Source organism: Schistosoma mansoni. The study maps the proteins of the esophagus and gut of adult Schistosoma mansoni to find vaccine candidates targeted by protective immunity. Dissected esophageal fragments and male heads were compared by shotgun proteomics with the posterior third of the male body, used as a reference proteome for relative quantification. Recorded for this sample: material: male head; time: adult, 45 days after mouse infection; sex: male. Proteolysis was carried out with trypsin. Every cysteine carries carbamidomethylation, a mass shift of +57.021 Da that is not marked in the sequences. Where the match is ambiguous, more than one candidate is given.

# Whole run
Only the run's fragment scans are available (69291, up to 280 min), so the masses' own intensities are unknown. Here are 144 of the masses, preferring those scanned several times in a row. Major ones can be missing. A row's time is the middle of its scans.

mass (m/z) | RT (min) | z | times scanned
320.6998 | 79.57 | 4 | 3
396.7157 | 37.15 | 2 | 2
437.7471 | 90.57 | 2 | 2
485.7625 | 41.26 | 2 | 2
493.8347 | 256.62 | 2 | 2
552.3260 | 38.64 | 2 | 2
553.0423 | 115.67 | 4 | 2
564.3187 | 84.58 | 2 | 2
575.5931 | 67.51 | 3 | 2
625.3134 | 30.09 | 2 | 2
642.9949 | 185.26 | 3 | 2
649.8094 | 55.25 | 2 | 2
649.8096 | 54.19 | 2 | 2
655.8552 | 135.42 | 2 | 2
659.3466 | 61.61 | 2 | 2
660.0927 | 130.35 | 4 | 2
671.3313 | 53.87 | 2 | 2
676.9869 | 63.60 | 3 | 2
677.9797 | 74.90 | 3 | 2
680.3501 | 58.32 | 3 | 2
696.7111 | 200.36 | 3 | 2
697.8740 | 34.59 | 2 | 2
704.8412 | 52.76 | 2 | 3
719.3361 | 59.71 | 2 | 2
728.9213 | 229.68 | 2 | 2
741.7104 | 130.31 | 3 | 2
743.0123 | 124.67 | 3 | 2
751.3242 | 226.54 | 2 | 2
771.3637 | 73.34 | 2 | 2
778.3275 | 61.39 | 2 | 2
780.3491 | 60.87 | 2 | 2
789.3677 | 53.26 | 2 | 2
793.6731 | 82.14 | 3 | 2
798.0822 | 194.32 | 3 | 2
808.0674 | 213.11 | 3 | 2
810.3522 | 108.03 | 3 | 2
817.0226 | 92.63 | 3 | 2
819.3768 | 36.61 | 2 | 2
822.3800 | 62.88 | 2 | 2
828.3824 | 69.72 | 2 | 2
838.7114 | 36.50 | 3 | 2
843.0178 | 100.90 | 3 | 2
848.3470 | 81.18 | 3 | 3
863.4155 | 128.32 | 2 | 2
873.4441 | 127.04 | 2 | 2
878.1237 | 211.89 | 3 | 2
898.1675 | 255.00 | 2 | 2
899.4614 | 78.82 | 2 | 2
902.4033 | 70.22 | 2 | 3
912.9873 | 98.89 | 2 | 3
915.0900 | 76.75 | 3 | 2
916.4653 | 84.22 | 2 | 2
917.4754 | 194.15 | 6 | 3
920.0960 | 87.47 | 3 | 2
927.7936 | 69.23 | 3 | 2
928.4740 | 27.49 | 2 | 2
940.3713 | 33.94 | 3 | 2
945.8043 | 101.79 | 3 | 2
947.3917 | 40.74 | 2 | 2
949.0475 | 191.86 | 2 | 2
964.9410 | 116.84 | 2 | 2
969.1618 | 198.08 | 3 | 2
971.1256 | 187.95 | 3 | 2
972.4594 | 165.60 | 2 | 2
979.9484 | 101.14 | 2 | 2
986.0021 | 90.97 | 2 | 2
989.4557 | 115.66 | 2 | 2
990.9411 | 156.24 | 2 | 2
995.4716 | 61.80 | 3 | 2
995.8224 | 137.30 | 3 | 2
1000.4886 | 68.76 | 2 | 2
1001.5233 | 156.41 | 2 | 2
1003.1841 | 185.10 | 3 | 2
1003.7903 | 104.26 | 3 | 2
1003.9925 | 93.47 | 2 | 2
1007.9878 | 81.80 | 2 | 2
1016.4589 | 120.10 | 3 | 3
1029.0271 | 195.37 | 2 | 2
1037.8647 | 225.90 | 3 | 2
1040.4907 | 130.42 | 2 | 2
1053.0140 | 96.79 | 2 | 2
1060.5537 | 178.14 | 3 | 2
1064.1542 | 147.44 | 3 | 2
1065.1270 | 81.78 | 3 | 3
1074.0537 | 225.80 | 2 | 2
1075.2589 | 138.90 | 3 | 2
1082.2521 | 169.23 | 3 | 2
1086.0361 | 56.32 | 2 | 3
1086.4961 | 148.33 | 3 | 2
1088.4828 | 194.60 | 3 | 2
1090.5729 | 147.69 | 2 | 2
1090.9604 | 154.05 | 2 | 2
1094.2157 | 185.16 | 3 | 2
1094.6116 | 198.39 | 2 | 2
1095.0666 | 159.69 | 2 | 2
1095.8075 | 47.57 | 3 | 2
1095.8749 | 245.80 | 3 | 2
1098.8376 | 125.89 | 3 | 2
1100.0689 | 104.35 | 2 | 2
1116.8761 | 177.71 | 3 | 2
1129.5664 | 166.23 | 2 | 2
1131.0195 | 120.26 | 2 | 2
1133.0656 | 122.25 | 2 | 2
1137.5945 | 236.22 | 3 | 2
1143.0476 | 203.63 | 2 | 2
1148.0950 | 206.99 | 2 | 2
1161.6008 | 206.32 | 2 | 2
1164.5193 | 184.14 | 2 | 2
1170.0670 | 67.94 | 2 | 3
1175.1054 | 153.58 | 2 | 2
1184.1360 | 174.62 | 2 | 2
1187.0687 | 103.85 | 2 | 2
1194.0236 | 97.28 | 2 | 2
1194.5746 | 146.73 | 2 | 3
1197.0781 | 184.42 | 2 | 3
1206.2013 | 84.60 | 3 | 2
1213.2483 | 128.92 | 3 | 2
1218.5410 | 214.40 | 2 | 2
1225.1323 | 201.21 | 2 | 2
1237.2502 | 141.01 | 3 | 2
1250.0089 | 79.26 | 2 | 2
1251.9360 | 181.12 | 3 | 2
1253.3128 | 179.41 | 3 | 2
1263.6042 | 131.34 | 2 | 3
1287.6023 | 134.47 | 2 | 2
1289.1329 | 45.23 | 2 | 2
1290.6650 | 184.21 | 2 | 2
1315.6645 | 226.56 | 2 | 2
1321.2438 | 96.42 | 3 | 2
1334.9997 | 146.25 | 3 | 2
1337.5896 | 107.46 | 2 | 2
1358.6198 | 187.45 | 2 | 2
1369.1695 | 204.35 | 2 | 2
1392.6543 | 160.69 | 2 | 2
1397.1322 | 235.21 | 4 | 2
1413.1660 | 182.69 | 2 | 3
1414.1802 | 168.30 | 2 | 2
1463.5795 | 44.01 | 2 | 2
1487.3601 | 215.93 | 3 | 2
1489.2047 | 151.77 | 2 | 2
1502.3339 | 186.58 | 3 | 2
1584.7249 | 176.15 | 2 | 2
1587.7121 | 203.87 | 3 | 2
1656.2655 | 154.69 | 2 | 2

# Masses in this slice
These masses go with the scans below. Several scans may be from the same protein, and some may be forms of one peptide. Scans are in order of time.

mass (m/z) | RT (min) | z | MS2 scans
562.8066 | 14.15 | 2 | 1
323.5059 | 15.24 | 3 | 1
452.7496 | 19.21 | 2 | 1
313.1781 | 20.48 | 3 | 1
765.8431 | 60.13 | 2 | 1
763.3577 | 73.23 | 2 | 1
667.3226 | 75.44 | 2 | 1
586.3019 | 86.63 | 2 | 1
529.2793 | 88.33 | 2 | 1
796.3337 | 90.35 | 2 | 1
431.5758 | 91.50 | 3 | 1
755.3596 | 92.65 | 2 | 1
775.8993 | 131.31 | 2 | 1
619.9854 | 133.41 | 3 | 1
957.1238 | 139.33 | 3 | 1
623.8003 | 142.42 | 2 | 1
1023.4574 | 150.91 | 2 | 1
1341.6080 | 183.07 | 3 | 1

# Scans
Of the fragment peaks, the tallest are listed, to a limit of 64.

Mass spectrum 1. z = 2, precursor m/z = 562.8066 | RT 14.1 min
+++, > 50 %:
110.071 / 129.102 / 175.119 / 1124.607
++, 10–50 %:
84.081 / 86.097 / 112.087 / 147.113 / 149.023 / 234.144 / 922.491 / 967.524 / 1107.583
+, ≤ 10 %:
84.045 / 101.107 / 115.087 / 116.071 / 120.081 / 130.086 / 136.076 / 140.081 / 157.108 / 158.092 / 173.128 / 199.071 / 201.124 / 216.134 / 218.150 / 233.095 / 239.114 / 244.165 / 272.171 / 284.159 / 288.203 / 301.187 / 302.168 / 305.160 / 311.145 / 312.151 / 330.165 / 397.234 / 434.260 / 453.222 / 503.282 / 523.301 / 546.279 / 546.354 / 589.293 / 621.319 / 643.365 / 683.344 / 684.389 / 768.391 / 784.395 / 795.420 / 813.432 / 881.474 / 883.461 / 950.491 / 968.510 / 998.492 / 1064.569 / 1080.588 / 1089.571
Peak assignments: y1 (175.119), y5 (621.319), y6 (768.391), y7 (881.474), y8 (968.510), b7 (813.432), b8 (950.491), y1-18 (157.108), y1-17 (158.092), b7-18 (795.420), parent (1124.607), imm. L/I (86.097), imm. H (110.071), imm. R-17 (112.087), imm. F (120.081)
Peptide call: RSIFHATHR [confident]
Source protein: Proteasome subunit beta (A0A5K4F079)
Probably mixed in: KDVTHEELR, charge 2, m/z 563.80; its peaks: y2 (288.203), y5 (683.344), y6 (784.395), y7 (883.461), y8 (998.492)

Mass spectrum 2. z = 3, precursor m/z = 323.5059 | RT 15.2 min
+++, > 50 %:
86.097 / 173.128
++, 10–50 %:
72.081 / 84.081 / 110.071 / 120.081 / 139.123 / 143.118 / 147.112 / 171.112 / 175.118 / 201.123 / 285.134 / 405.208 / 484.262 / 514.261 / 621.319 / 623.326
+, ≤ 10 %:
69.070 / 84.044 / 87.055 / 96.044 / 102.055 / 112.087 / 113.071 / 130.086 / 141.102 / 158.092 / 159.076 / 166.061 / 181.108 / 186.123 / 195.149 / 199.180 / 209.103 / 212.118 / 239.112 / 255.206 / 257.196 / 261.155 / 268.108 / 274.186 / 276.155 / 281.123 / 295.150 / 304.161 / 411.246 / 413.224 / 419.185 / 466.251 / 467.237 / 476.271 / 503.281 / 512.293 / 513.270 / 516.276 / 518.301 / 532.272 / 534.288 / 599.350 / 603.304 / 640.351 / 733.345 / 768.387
Compared with scan 1, this peptide measures about 156.10 Da lighter. The peaks in common include that scan's y1, y5 and y6.
Peak assignments: y1 (175.118), y3 (413.224), y4 (484.262), y5 (621.319), y6 (768.387), b2 (201.123), y1-17 (158.092), y2-17 (295.150), y4-18 (466.251), y5-18 (603.304), b4-18 (467.237), a2 (173.128), internal HA-28 (181.108), internal HA (209.103), internal TH (239.112), internal FH (285.134), imm. L/I (86.097), imm. H (110.071), imm. R-17 (112.087), imm. F (120.081)
Peptide call: SIFHATHR [confident]
Source protein: Proteasome subunit beta (A0A5K4F079)

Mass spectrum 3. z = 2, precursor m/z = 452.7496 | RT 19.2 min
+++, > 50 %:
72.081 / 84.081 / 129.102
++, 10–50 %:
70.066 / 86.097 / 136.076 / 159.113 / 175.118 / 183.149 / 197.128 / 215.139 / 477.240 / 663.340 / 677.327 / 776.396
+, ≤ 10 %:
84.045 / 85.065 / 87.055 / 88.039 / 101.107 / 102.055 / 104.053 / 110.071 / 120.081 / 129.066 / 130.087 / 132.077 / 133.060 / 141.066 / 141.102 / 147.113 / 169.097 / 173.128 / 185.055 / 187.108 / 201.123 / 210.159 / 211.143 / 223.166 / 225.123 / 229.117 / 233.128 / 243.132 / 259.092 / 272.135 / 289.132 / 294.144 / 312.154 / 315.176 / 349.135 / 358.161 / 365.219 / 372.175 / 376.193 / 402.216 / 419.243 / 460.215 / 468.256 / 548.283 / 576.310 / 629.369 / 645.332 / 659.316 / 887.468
Peak assignments: y1 (175.118), y3 (419.243), y4 (548.283), y5 (677.327), y6 (776.396), y2-17 (289.132), y3-17 (402.216), y5-18 (659.316), b2-18 (210.159), b2-17 (211.143), a1 (101.107), internal VEE (358.161), internal EEL (372.175), imm. V (72.081), imm. E-18 (84.045), imm. K-17 (84.081), imm. L/I (86.097), imm. E (102.055), imm. M (104.053)
Peptide call: KVEELMR [confident]
Source protein: RGS domain-containing protein (G4LX25)

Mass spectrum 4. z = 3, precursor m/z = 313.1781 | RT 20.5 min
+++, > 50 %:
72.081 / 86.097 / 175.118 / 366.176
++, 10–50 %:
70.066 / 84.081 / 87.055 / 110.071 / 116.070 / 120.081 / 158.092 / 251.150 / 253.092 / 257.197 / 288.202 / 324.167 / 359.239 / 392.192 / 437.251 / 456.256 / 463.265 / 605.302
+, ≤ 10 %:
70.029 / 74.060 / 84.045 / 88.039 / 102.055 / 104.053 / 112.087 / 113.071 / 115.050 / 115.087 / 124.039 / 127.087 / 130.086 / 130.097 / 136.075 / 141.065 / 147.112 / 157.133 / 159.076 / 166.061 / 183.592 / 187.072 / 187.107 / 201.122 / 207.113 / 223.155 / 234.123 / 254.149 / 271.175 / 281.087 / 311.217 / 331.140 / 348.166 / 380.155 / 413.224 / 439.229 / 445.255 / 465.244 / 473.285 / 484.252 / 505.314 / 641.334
Peak assignments: y1 (175.118), y2 (288.202), y3 (359.239), y4 (473.285), b2 (251.150), b3 (366.176), b3^2 (183.592), b4 (465.244), y1-17 (158.092), y2-17 (271.175), y4-17 (456.256), b3-18 (348.166), a2 (223.155), a4 (437.251), internal HD (253.092), imm. V (72.081), imm. L/I (86.097), imm. N (87.055), imm. D (88.039), imm. H (110.071), imm. R-17 (112.087)
Peptide call: LHDVNALR [confident]
Source protein: RGS domain-containing protein (G4LX25)

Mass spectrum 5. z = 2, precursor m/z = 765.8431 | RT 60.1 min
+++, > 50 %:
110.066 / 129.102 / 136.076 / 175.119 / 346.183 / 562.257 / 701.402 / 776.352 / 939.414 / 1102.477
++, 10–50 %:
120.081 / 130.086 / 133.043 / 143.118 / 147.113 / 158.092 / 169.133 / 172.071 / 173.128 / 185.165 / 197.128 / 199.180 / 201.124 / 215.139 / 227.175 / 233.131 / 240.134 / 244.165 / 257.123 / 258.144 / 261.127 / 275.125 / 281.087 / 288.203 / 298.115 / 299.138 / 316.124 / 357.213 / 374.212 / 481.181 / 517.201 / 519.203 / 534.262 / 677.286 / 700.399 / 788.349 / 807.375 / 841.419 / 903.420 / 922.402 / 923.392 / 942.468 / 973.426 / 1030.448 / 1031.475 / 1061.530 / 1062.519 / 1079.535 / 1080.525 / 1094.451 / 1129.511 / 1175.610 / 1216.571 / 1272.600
Peak assignments: y1 (175.119), y3 (346.183), y5 (562.257), y6 (677.286), y7 (776.352), y8 (939.414), y9 (1102.477), b2 (172.071), b4 (316.124), y1-17 (158.092), b4-18 (298.115), internal SGI-18 (240.134), internal SGI (258.144), imm. Y (136.076)
Peptide call: NGSGIYYVDTDGNR [confident]
Source protein: Proteasome subunit beta (A0A5K4F079)

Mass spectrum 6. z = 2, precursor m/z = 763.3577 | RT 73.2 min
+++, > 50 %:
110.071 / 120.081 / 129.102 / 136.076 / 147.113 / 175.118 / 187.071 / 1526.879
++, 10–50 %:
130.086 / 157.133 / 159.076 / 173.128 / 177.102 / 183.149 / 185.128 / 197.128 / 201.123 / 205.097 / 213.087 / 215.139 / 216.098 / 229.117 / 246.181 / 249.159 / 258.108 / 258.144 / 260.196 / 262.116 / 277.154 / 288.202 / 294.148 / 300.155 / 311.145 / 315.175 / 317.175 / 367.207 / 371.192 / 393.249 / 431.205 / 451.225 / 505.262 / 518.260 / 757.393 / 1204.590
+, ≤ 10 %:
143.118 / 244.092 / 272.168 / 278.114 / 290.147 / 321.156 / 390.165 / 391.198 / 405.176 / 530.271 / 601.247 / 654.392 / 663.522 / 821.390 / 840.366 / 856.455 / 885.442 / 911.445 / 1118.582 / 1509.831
Peak assignments: y1 (147.113), y2 (294.148), y3 (431.205), y6 (821.390), b2 (187.071), b3 (258.108), y1-18 (129.102), y1-17 (130.086), y3-64 (367.207), y4-64 (530.271), y6-64 (757.393), a2 (159.076), internal ASG (216.098), internal GGF (262.116), internal NLY (391.198), imm. H (110.071), imm. F (120.081), imm. Y (136.076)
Peptide call: DAASGGFVNLYHM(+15.99)K [fairly confident]
Source protein: Proteasome subunit beta (A0A5K4F079)

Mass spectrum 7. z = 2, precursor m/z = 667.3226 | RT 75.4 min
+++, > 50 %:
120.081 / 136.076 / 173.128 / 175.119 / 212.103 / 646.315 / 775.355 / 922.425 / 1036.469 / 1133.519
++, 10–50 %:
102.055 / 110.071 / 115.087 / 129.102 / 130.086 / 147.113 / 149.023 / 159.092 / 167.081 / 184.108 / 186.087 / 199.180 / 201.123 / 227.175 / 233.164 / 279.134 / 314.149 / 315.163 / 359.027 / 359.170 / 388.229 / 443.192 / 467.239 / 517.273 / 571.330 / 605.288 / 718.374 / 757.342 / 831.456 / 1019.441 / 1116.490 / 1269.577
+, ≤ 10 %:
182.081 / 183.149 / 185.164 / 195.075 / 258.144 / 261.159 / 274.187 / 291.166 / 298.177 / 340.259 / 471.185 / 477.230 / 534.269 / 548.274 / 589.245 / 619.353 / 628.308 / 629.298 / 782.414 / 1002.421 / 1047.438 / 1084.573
Peak assignments: y1 (175.119), y2 (274.187), y3 (388.229), y4 (517.273), y5 (646.315), y6 (775.355), y7 (922.425), y8 (1036.469), y9 (1133.519), b2 (201.123), b3 (298.177), y5-18 (628.308), y6-18 (757.342), y8-17 (1019.441), y9-17 (1116.490), a2 (173.128), internal PN-28 (184.108), internal PN (212.103), internal PNF (359.170), imm. E (102.055), imm. F (120.081)
Peptide call: SLPNFEEENVR [confident]
Source protein: RGS domain-containing protein (G4LX25)

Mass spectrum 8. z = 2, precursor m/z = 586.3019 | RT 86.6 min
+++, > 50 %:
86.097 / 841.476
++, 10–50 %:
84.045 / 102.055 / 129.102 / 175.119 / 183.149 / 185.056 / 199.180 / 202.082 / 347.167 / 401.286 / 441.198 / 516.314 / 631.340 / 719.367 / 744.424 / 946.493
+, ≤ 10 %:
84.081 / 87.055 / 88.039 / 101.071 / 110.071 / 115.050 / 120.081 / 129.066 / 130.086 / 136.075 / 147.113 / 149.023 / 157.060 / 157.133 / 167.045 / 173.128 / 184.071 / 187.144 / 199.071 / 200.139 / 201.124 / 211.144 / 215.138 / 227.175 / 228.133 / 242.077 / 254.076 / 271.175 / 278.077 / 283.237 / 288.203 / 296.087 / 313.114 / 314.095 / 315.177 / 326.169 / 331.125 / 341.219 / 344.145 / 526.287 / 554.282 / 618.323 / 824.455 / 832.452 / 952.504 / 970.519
Peak assignments: y1 (175.119), y2 (288.203), y3 (401.286), y4 (516.314), y5 (631.340), y6 (744.424), y7 (841.476), y8 (970.519), b2 (202.082), b3 (331.125), y2-17 (271.175), y7-17 (824.455), y8-18 (952.504), b2-18 (184.071), b2-17 (185.056), b3-18 (313.114), b3-17 (314.095), a1 (87.055), internal PI-28 (183.149), internal IL-28 (199.180), internal PI (211.144), internal IL (227.175), internal PID (326.169), internal IDD (344.145), internal PIDD (441.198), internal PIDDI (554.282), imm. E-18 (84.045), imm. L/I (86.097), imm. D (88.039), imm. E (102.055)
Peptide call: NSEPIDDILR [confident]
Source protein: RGS domain-containing protein (G4LX25)

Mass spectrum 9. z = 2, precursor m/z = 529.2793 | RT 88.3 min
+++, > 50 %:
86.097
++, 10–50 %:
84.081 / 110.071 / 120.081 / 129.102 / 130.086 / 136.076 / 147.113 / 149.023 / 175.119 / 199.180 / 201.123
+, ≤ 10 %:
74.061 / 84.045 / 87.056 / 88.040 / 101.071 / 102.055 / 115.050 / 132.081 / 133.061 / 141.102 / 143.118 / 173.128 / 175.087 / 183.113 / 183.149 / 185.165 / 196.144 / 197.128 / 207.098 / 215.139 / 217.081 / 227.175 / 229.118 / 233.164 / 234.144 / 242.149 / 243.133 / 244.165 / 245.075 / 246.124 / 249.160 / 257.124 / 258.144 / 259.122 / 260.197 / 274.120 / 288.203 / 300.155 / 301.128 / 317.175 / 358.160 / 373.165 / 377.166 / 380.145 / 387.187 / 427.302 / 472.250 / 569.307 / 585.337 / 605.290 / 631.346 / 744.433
Peak assignments: y1 (175.119), y2 (288.203), y5 (631.346), y6 (744.433), b2 (217.081), imm. E-18 (84.045), imm. L/I (86.097), imm. D (88.040), imm. E (102.055)
Peptide call: SEPIDDILR [tentative]
Source protein: RGS domain-containing protein (G4LX25), if the peptide is right

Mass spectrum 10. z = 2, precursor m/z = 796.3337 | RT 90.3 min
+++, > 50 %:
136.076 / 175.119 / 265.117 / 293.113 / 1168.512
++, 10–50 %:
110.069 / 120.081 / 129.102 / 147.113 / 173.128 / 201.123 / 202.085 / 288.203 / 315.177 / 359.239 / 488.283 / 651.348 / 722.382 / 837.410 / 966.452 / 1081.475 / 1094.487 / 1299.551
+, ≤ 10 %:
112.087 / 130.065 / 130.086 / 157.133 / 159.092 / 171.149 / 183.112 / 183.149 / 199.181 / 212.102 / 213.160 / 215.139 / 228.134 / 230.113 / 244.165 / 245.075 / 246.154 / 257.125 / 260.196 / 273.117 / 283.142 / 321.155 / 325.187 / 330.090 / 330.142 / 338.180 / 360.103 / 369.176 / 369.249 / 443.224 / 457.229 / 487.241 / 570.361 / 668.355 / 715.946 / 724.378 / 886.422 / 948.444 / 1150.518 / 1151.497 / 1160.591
Peak assignments: y1 (175.119), y2 (246.154), y3 (359.239), y4 (488.283), y5 (651.348), y6 (722.382), y7 (837.410), y8 (966.452), y9 (1081.475), y10 (1168.512), y11 (1299.551), b2 (293.113), y8-18 (948.444), a2 (265.117), internal DE (245.075), internal DED (360.103), imm. R-17 (112.087), imm. Y (136.076)
Peptide call: YEMSDEDAYELAR [confident]
Source protein: Proteasome subunit beta (A0A5K4F079)

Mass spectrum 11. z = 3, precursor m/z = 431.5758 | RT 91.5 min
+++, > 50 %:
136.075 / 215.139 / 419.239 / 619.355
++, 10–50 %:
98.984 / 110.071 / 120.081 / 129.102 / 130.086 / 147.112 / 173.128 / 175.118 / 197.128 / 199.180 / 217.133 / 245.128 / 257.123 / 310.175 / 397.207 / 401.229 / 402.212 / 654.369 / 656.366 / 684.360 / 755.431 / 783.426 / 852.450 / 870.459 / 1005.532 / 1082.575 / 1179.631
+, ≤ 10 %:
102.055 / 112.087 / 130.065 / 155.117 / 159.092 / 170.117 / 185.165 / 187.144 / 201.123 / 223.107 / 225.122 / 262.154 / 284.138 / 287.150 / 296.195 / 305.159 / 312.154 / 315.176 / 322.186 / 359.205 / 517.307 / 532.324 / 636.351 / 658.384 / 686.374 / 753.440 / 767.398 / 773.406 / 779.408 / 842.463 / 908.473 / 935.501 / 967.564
Peak assignments: y1 (147.112), y2 (310.175), y3 (397.207), y6 (779.408), y7 (935.501), y8 (1082.575), y9 (1179.631), y1-18 (129.102), y1-17 (130.086), internal PFR (401.229), internal PFRPW (684.360), internal PFRPWV (783.426), imm. R-17 (112.087), imm. F (120.081), imm. Y (136.075), imm. W (159.092)
Peptide call: IPFRPWVSYK [confident]
Source protein: RGS domain-containing protein (G4LX25)
Probably mixed in: ILVTLVHTLQR, charge 3, m/z 431.61; its peaks: y1 (175.118), y4 (517.307), y5 (654.369), y6 (753.440), y8 (967.564)

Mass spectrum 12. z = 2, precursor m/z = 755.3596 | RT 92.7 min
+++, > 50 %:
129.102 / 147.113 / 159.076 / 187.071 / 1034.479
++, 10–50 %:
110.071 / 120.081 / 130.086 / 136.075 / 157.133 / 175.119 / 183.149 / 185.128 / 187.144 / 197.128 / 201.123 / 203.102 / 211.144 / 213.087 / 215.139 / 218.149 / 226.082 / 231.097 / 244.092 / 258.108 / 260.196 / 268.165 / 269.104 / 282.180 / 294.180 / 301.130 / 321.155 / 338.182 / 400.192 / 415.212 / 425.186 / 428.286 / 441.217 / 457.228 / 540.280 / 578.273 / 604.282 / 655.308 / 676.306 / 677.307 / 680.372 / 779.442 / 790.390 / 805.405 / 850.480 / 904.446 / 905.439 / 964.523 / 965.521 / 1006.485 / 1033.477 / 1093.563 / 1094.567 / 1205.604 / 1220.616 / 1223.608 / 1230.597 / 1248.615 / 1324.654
Relative to scan 6, the neutral mass is about 16.00 Da lighter. The peaks in common include scan 6's b2, b3 and y1. Shifted by that mass: scan 6's y3 to 415.212, y6 to 805.405.
Peak assignments: y1 (147.113), y3 (415.212), y4 (578.273), y6 (805.405), b2 (187.071), b3 (258.108), y1-18 (129.102), y1-17 (130.086), a2 (159.076), imm. H (110.071), imm. F (120.081), imm. Y (136.075)
Peptide call: DAASGGFVNLYHMK [fairly confident]
Source protein: Proteasome subunit beta (A0A5K4F079)

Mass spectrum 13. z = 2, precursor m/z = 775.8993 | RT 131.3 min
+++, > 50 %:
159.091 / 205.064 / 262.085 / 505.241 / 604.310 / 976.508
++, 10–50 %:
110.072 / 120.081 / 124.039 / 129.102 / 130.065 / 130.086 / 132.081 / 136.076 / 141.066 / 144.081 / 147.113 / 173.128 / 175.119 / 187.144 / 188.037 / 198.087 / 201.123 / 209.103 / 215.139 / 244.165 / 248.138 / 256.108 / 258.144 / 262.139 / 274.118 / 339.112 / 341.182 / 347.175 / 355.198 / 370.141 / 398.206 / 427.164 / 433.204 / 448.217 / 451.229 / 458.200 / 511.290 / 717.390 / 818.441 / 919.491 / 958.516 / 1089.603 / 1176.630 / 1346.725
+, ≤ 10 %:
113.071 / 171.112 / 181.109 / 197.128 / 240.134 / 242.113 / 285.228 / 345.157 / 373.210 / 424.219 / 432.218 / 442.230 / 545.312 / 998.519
Peak assignments: y1 (147.113), y2 (262.139), y3 (448.217), y4 (505.241), y5 (604.310), y6 (717.390), y7 (818.441), y8 (919.491), y9 (976.508), y10 (1089.603), y11 (1176.630), y13 (1346.725), b2 (205.064), b3 (262.085), y1-18 (129.102), y1-17 (130.086), b2-64 (141.066), b3-64 (198.087), b5-64 (398.206), b6-64 (511.290), internal GL (171.112), internal LS-28 (173.128), internal TI-28 (187.144), internal TI-18 (197.128), internal LS (201.123), internal TI (215.139), internal GLS-18 (240.134), internal GLS (258.144), internal IGTT (373.210), internal VGWD (458.200), imm. W (159.091)
Peptide call: GM(+15.99)GLSIGTTIVGWDK [confident]
Source protein: Proteasome subunit beta (A0A5K4F079)

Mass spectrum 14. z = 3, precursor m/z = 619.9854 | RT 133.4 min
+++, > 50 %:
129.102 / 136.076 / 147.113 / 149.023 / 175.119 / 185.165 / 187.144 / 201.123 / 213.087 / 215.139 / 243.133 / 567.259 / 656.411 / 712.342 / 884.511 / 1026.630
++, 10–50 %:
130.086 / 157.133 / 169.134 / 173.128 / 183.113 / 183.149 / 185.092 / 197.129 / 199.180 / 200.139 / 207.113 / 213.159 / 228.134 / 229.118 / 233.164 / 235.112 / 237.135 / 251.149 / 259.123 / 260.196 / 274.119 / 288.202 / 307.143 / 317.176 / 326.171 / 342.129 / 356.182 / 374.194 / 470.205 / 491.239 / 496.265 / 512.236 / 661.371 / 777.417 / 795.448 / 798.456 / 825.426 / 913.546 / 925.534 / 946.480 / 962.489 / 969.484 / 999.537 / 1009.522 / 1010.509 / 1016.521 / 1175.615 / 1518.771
Peak assignments: y1 (175.119), y5 (712.342), y6 (825.426), y7 (962.489), b2-18 (274.119), imm. Y (136.076)
Peptide call: QYLFLETHICTIYR isolated at M+1 [leaning]
Source protein: RGS domain-containing protein (G4LX25), if the peptide is right

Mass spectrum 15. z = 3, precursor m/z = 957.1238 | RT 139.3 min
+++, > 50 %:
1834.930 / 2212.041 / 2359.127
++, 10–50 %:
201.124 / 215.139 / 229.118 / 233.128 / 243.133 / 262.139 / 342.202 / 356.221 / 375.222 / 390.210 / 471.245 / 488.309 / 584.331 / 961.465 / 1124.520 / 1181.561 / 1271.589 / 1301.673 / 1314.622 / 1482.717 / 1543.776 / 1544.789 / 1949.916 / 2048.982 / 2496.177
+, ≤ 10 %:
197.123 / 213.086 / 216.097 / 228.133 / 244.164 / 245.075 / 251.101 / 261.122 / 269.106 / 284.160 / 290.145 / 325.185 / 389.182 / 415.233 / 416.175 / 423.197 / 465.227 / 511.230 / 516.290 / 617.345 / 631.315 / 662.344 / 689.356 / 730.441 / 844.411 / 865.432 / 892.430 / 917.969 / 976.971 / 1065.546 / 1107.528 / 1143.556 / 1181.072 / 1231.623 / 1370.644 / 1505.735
Peak assignments: y3 (390.210), y12 (1482.717), y16 (1949.916), y17 (2048.982), y18 (2212.041), y19 (2359.127), y20 (2496.177), y22^2 (1370.644), b2 (243.133), b4 (511.230), a2 (215.139), internal MHF (416.175)
Peptide call: EIMHFYVSHSRPEFFALCIDSQR [fairly confident]
Source protein: RGS domain-containing protein (G4LX25)

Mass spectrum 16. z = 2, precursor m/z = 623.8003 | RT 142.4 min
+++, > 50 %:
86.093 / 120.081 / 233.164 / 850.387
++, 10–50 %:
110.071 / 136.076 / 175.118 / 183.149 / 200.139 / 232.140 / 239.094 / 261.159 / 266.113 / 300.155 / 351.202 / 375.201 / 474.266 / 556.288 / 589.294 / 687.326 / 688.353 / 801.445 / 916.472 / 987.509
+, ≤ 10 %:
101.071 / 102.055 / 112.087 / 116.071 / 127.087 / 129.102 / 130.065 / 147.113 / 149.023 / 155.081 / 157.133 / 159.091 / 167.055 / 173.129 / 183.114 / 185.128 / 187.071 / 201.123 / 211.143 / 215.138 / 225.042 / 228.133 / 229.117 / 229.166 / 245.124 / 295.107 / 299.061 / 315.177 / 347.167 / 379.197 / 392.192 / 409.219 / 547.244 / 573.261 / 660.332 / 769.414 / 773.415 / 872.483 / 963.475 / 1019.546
Peak assignments: y1 (175.118), y3 (409.219), y4 (556.288), y5 (687.326), y6 (850.387), y7 (963.475), b2 (187.071), y2-17 (245.124), y3-17 (392.192), b3-18 (266.113), b4-18 (379.197), a1 (102.055), imm. R-17 (112.087), imm. F (120.081), imm. Y (136.076)
Peptide call: EGPIYMFFSR [confident]
Source protein: RGS domain-containing protein (G4LX25)
Probably mixed in: FLADLVDGLER, charge 2, m/z 624.34; its peaks: b2 (261.159), y4 (474.266), y5 (589.294), y7 (801.445), y8 (916.472), y9 (987.509)

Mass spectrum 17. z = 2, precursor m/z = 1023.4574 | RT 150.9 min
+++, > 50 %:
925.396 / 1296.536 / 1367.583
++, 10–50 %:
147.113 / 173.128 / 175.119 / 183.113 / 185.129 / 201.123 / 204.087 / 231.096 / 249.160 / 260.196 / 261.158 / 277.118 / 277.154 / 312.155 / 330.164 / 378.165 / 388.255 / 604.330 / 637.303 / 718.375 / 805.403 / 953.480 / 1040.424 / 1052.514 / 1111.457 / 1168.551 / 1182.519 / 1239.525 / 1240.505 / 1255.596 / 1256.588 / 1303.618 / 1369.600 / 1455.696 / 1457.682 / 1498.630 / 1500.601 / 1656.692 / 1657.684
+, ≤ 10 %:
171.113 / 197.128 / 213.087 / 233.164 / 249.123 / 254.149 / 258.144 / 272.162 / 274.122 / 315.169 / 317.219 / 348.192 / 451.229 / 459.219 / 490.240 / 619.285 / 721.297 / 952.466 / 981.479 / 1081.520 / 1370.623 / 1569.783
Peak assignments: y1 (175.119), y3 (490.240), y4 (637.303), y6 (925.396), y7 (1040.424), y8 (1111.457), y9 (1182.519), y10 (1239.525), y11 (1296.536), y12 (1367.583), y13 (1498.630), y15 (1656.692), b2 (277.154), a2 (249.160), internal LG (171.113), internal LGT-18 (254.149), internal LGT (272.162), y15 isotope (1657.684)
Peptide call: YLLGTMAGGAADCQFWER [fairly confident]
Source protein: Proteasome subunit beta (A0A5K4F079)
Probably mixed in: VTEFLSLSSEFSNSEAGLK, charge 2, m/z 1023.01; its peaks: y1 (147.113), b2 (201.123), y2 (260.196), y3 (317.219), b3 (330.164), y4 (388.255), y6 (604.330), y7 (718.375), y8 (805.403), y9 (952.466), y10 (1081.520), y11 (1168.551), y14 (1455.696)

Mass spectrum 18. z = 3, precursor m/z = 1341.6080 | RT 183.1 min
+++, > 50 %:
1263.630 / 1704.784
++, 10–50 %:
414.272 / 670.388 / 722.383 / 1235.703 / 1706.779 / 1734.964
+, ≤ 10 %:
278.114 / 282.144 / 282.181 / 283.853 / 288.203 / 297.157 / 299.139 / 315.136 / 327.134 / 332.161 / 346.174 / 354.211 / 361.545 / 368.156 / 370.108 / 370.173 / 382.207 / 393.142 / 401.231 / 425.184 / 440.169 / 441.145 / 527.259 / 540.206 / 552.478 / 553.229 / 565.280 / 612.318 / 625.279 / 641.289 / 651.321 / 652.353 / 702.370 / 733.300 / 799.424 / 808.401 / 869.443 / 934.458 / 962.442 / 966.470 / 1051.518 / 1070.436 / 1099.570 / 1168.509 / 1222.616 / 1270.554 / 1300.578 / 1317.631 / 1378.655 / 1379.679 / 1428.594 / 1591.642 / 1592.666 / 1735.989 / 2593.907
Peak assignments: y6 (722.383), y10 (1168.509), y12 (1428.594), y13 (1591.642), b4 (370.173), b6-18 (612.318)
Peptide call: TPGNLFSVGSGSPYAYGVLDTGYKYEMSDEDAYELAR [tentative]
Source protein: Proteasome subunit beta (A0A5K4F079), if the peptide is right

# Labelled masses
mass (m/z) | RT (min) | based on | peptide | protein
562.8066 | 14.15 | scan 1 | RSIFHATHR | Proteasome subunit beta (A0A5K4F079)
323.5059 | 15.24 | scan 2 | SIFHATHR | Proteasome subunit beta (A0A5K4F079)
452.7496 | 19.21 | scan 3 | KVEELMR | RGS domain-containing protein (G4LX25)
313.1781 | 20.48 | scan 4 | LHDVNALR | RGS domain-containing protein (G4LX25)
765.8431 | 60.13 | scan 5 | NGSGIYYVDTDGNR | Proteasome subunit beta (A0A5K4F079)
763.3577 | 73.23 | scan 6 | DAASGGFVNLYHM(+15.99)K | Proteasome subunit beta (A0A5K4F079)
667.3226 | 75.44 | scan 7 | SLPNFEEENVR | RGS domain-containing protein (G4LX25)
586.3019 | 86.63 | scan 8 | NSEPIDDILR | RGS domain-containing protein (G4LX25)
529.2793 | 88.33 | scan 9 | SEPIDDILR (only a guess) | RGS domain-containing protein (G4LX25), if the peptide is right
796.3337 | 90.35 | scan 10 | YEMSDEDAYELAR | Proteasome subunit beta (A0A5K4F079)
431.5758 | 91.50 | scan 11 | IPFRPWVSYK | RGS domain-containing protein (G4LX25)
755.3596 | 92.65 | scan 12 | DAASGGFVNLYHMK | Proteasome subunit beta (A0A5K4F079)
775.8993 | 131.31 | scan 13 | GM(+15.99)GLSIGTTIVGWDK | Proteasome subunit beta (A0A5K4F079)
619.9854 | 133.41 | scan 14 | QYLFLETHICTIYR isolated at M+1 (uncertain) | RGS domain-containing protein (G4LX25), if the peptide is right
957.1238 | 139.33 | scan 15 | EIMHFYVSHSRPEFFALCIDSQR | RGS domain-containing protein (G4LX25)
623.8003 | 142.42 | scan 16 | EGPIYMFFSR | RGS domain-containing protein (G4LX25)
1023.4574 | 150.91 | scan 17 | YLLGTMAGGAADCQFWER | Proteasome subunit beta (A0A5K4F079)
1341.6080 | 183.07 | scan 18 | TPGNLFSVGSGSPYAYGVLDTGYKYEMSDEDAYELAR (uncertain) | Proteasome subunit beta (A0A5K4F079), if the peptide is right

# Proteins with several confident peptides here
- Scans 1, 2, 5, 6, 10, 12, 13 and 17: 7 peptides of Proteasome subunit beta (A0A5K4F079). These scans cover residues 102-119, 154-182 and 207-242 of its 264 residues. Scan 18 may belong here too.
- Scans 3, 4, 7, 8, 11, 15 and 16: 7 peptides of RGS domain-containing protein (G4LX25). These scans cover residues 12-21, 89-121, 140-146, 156-163, 175-185 and 262-271 of its 306 residues. Scans 9 and 14 may belong here too.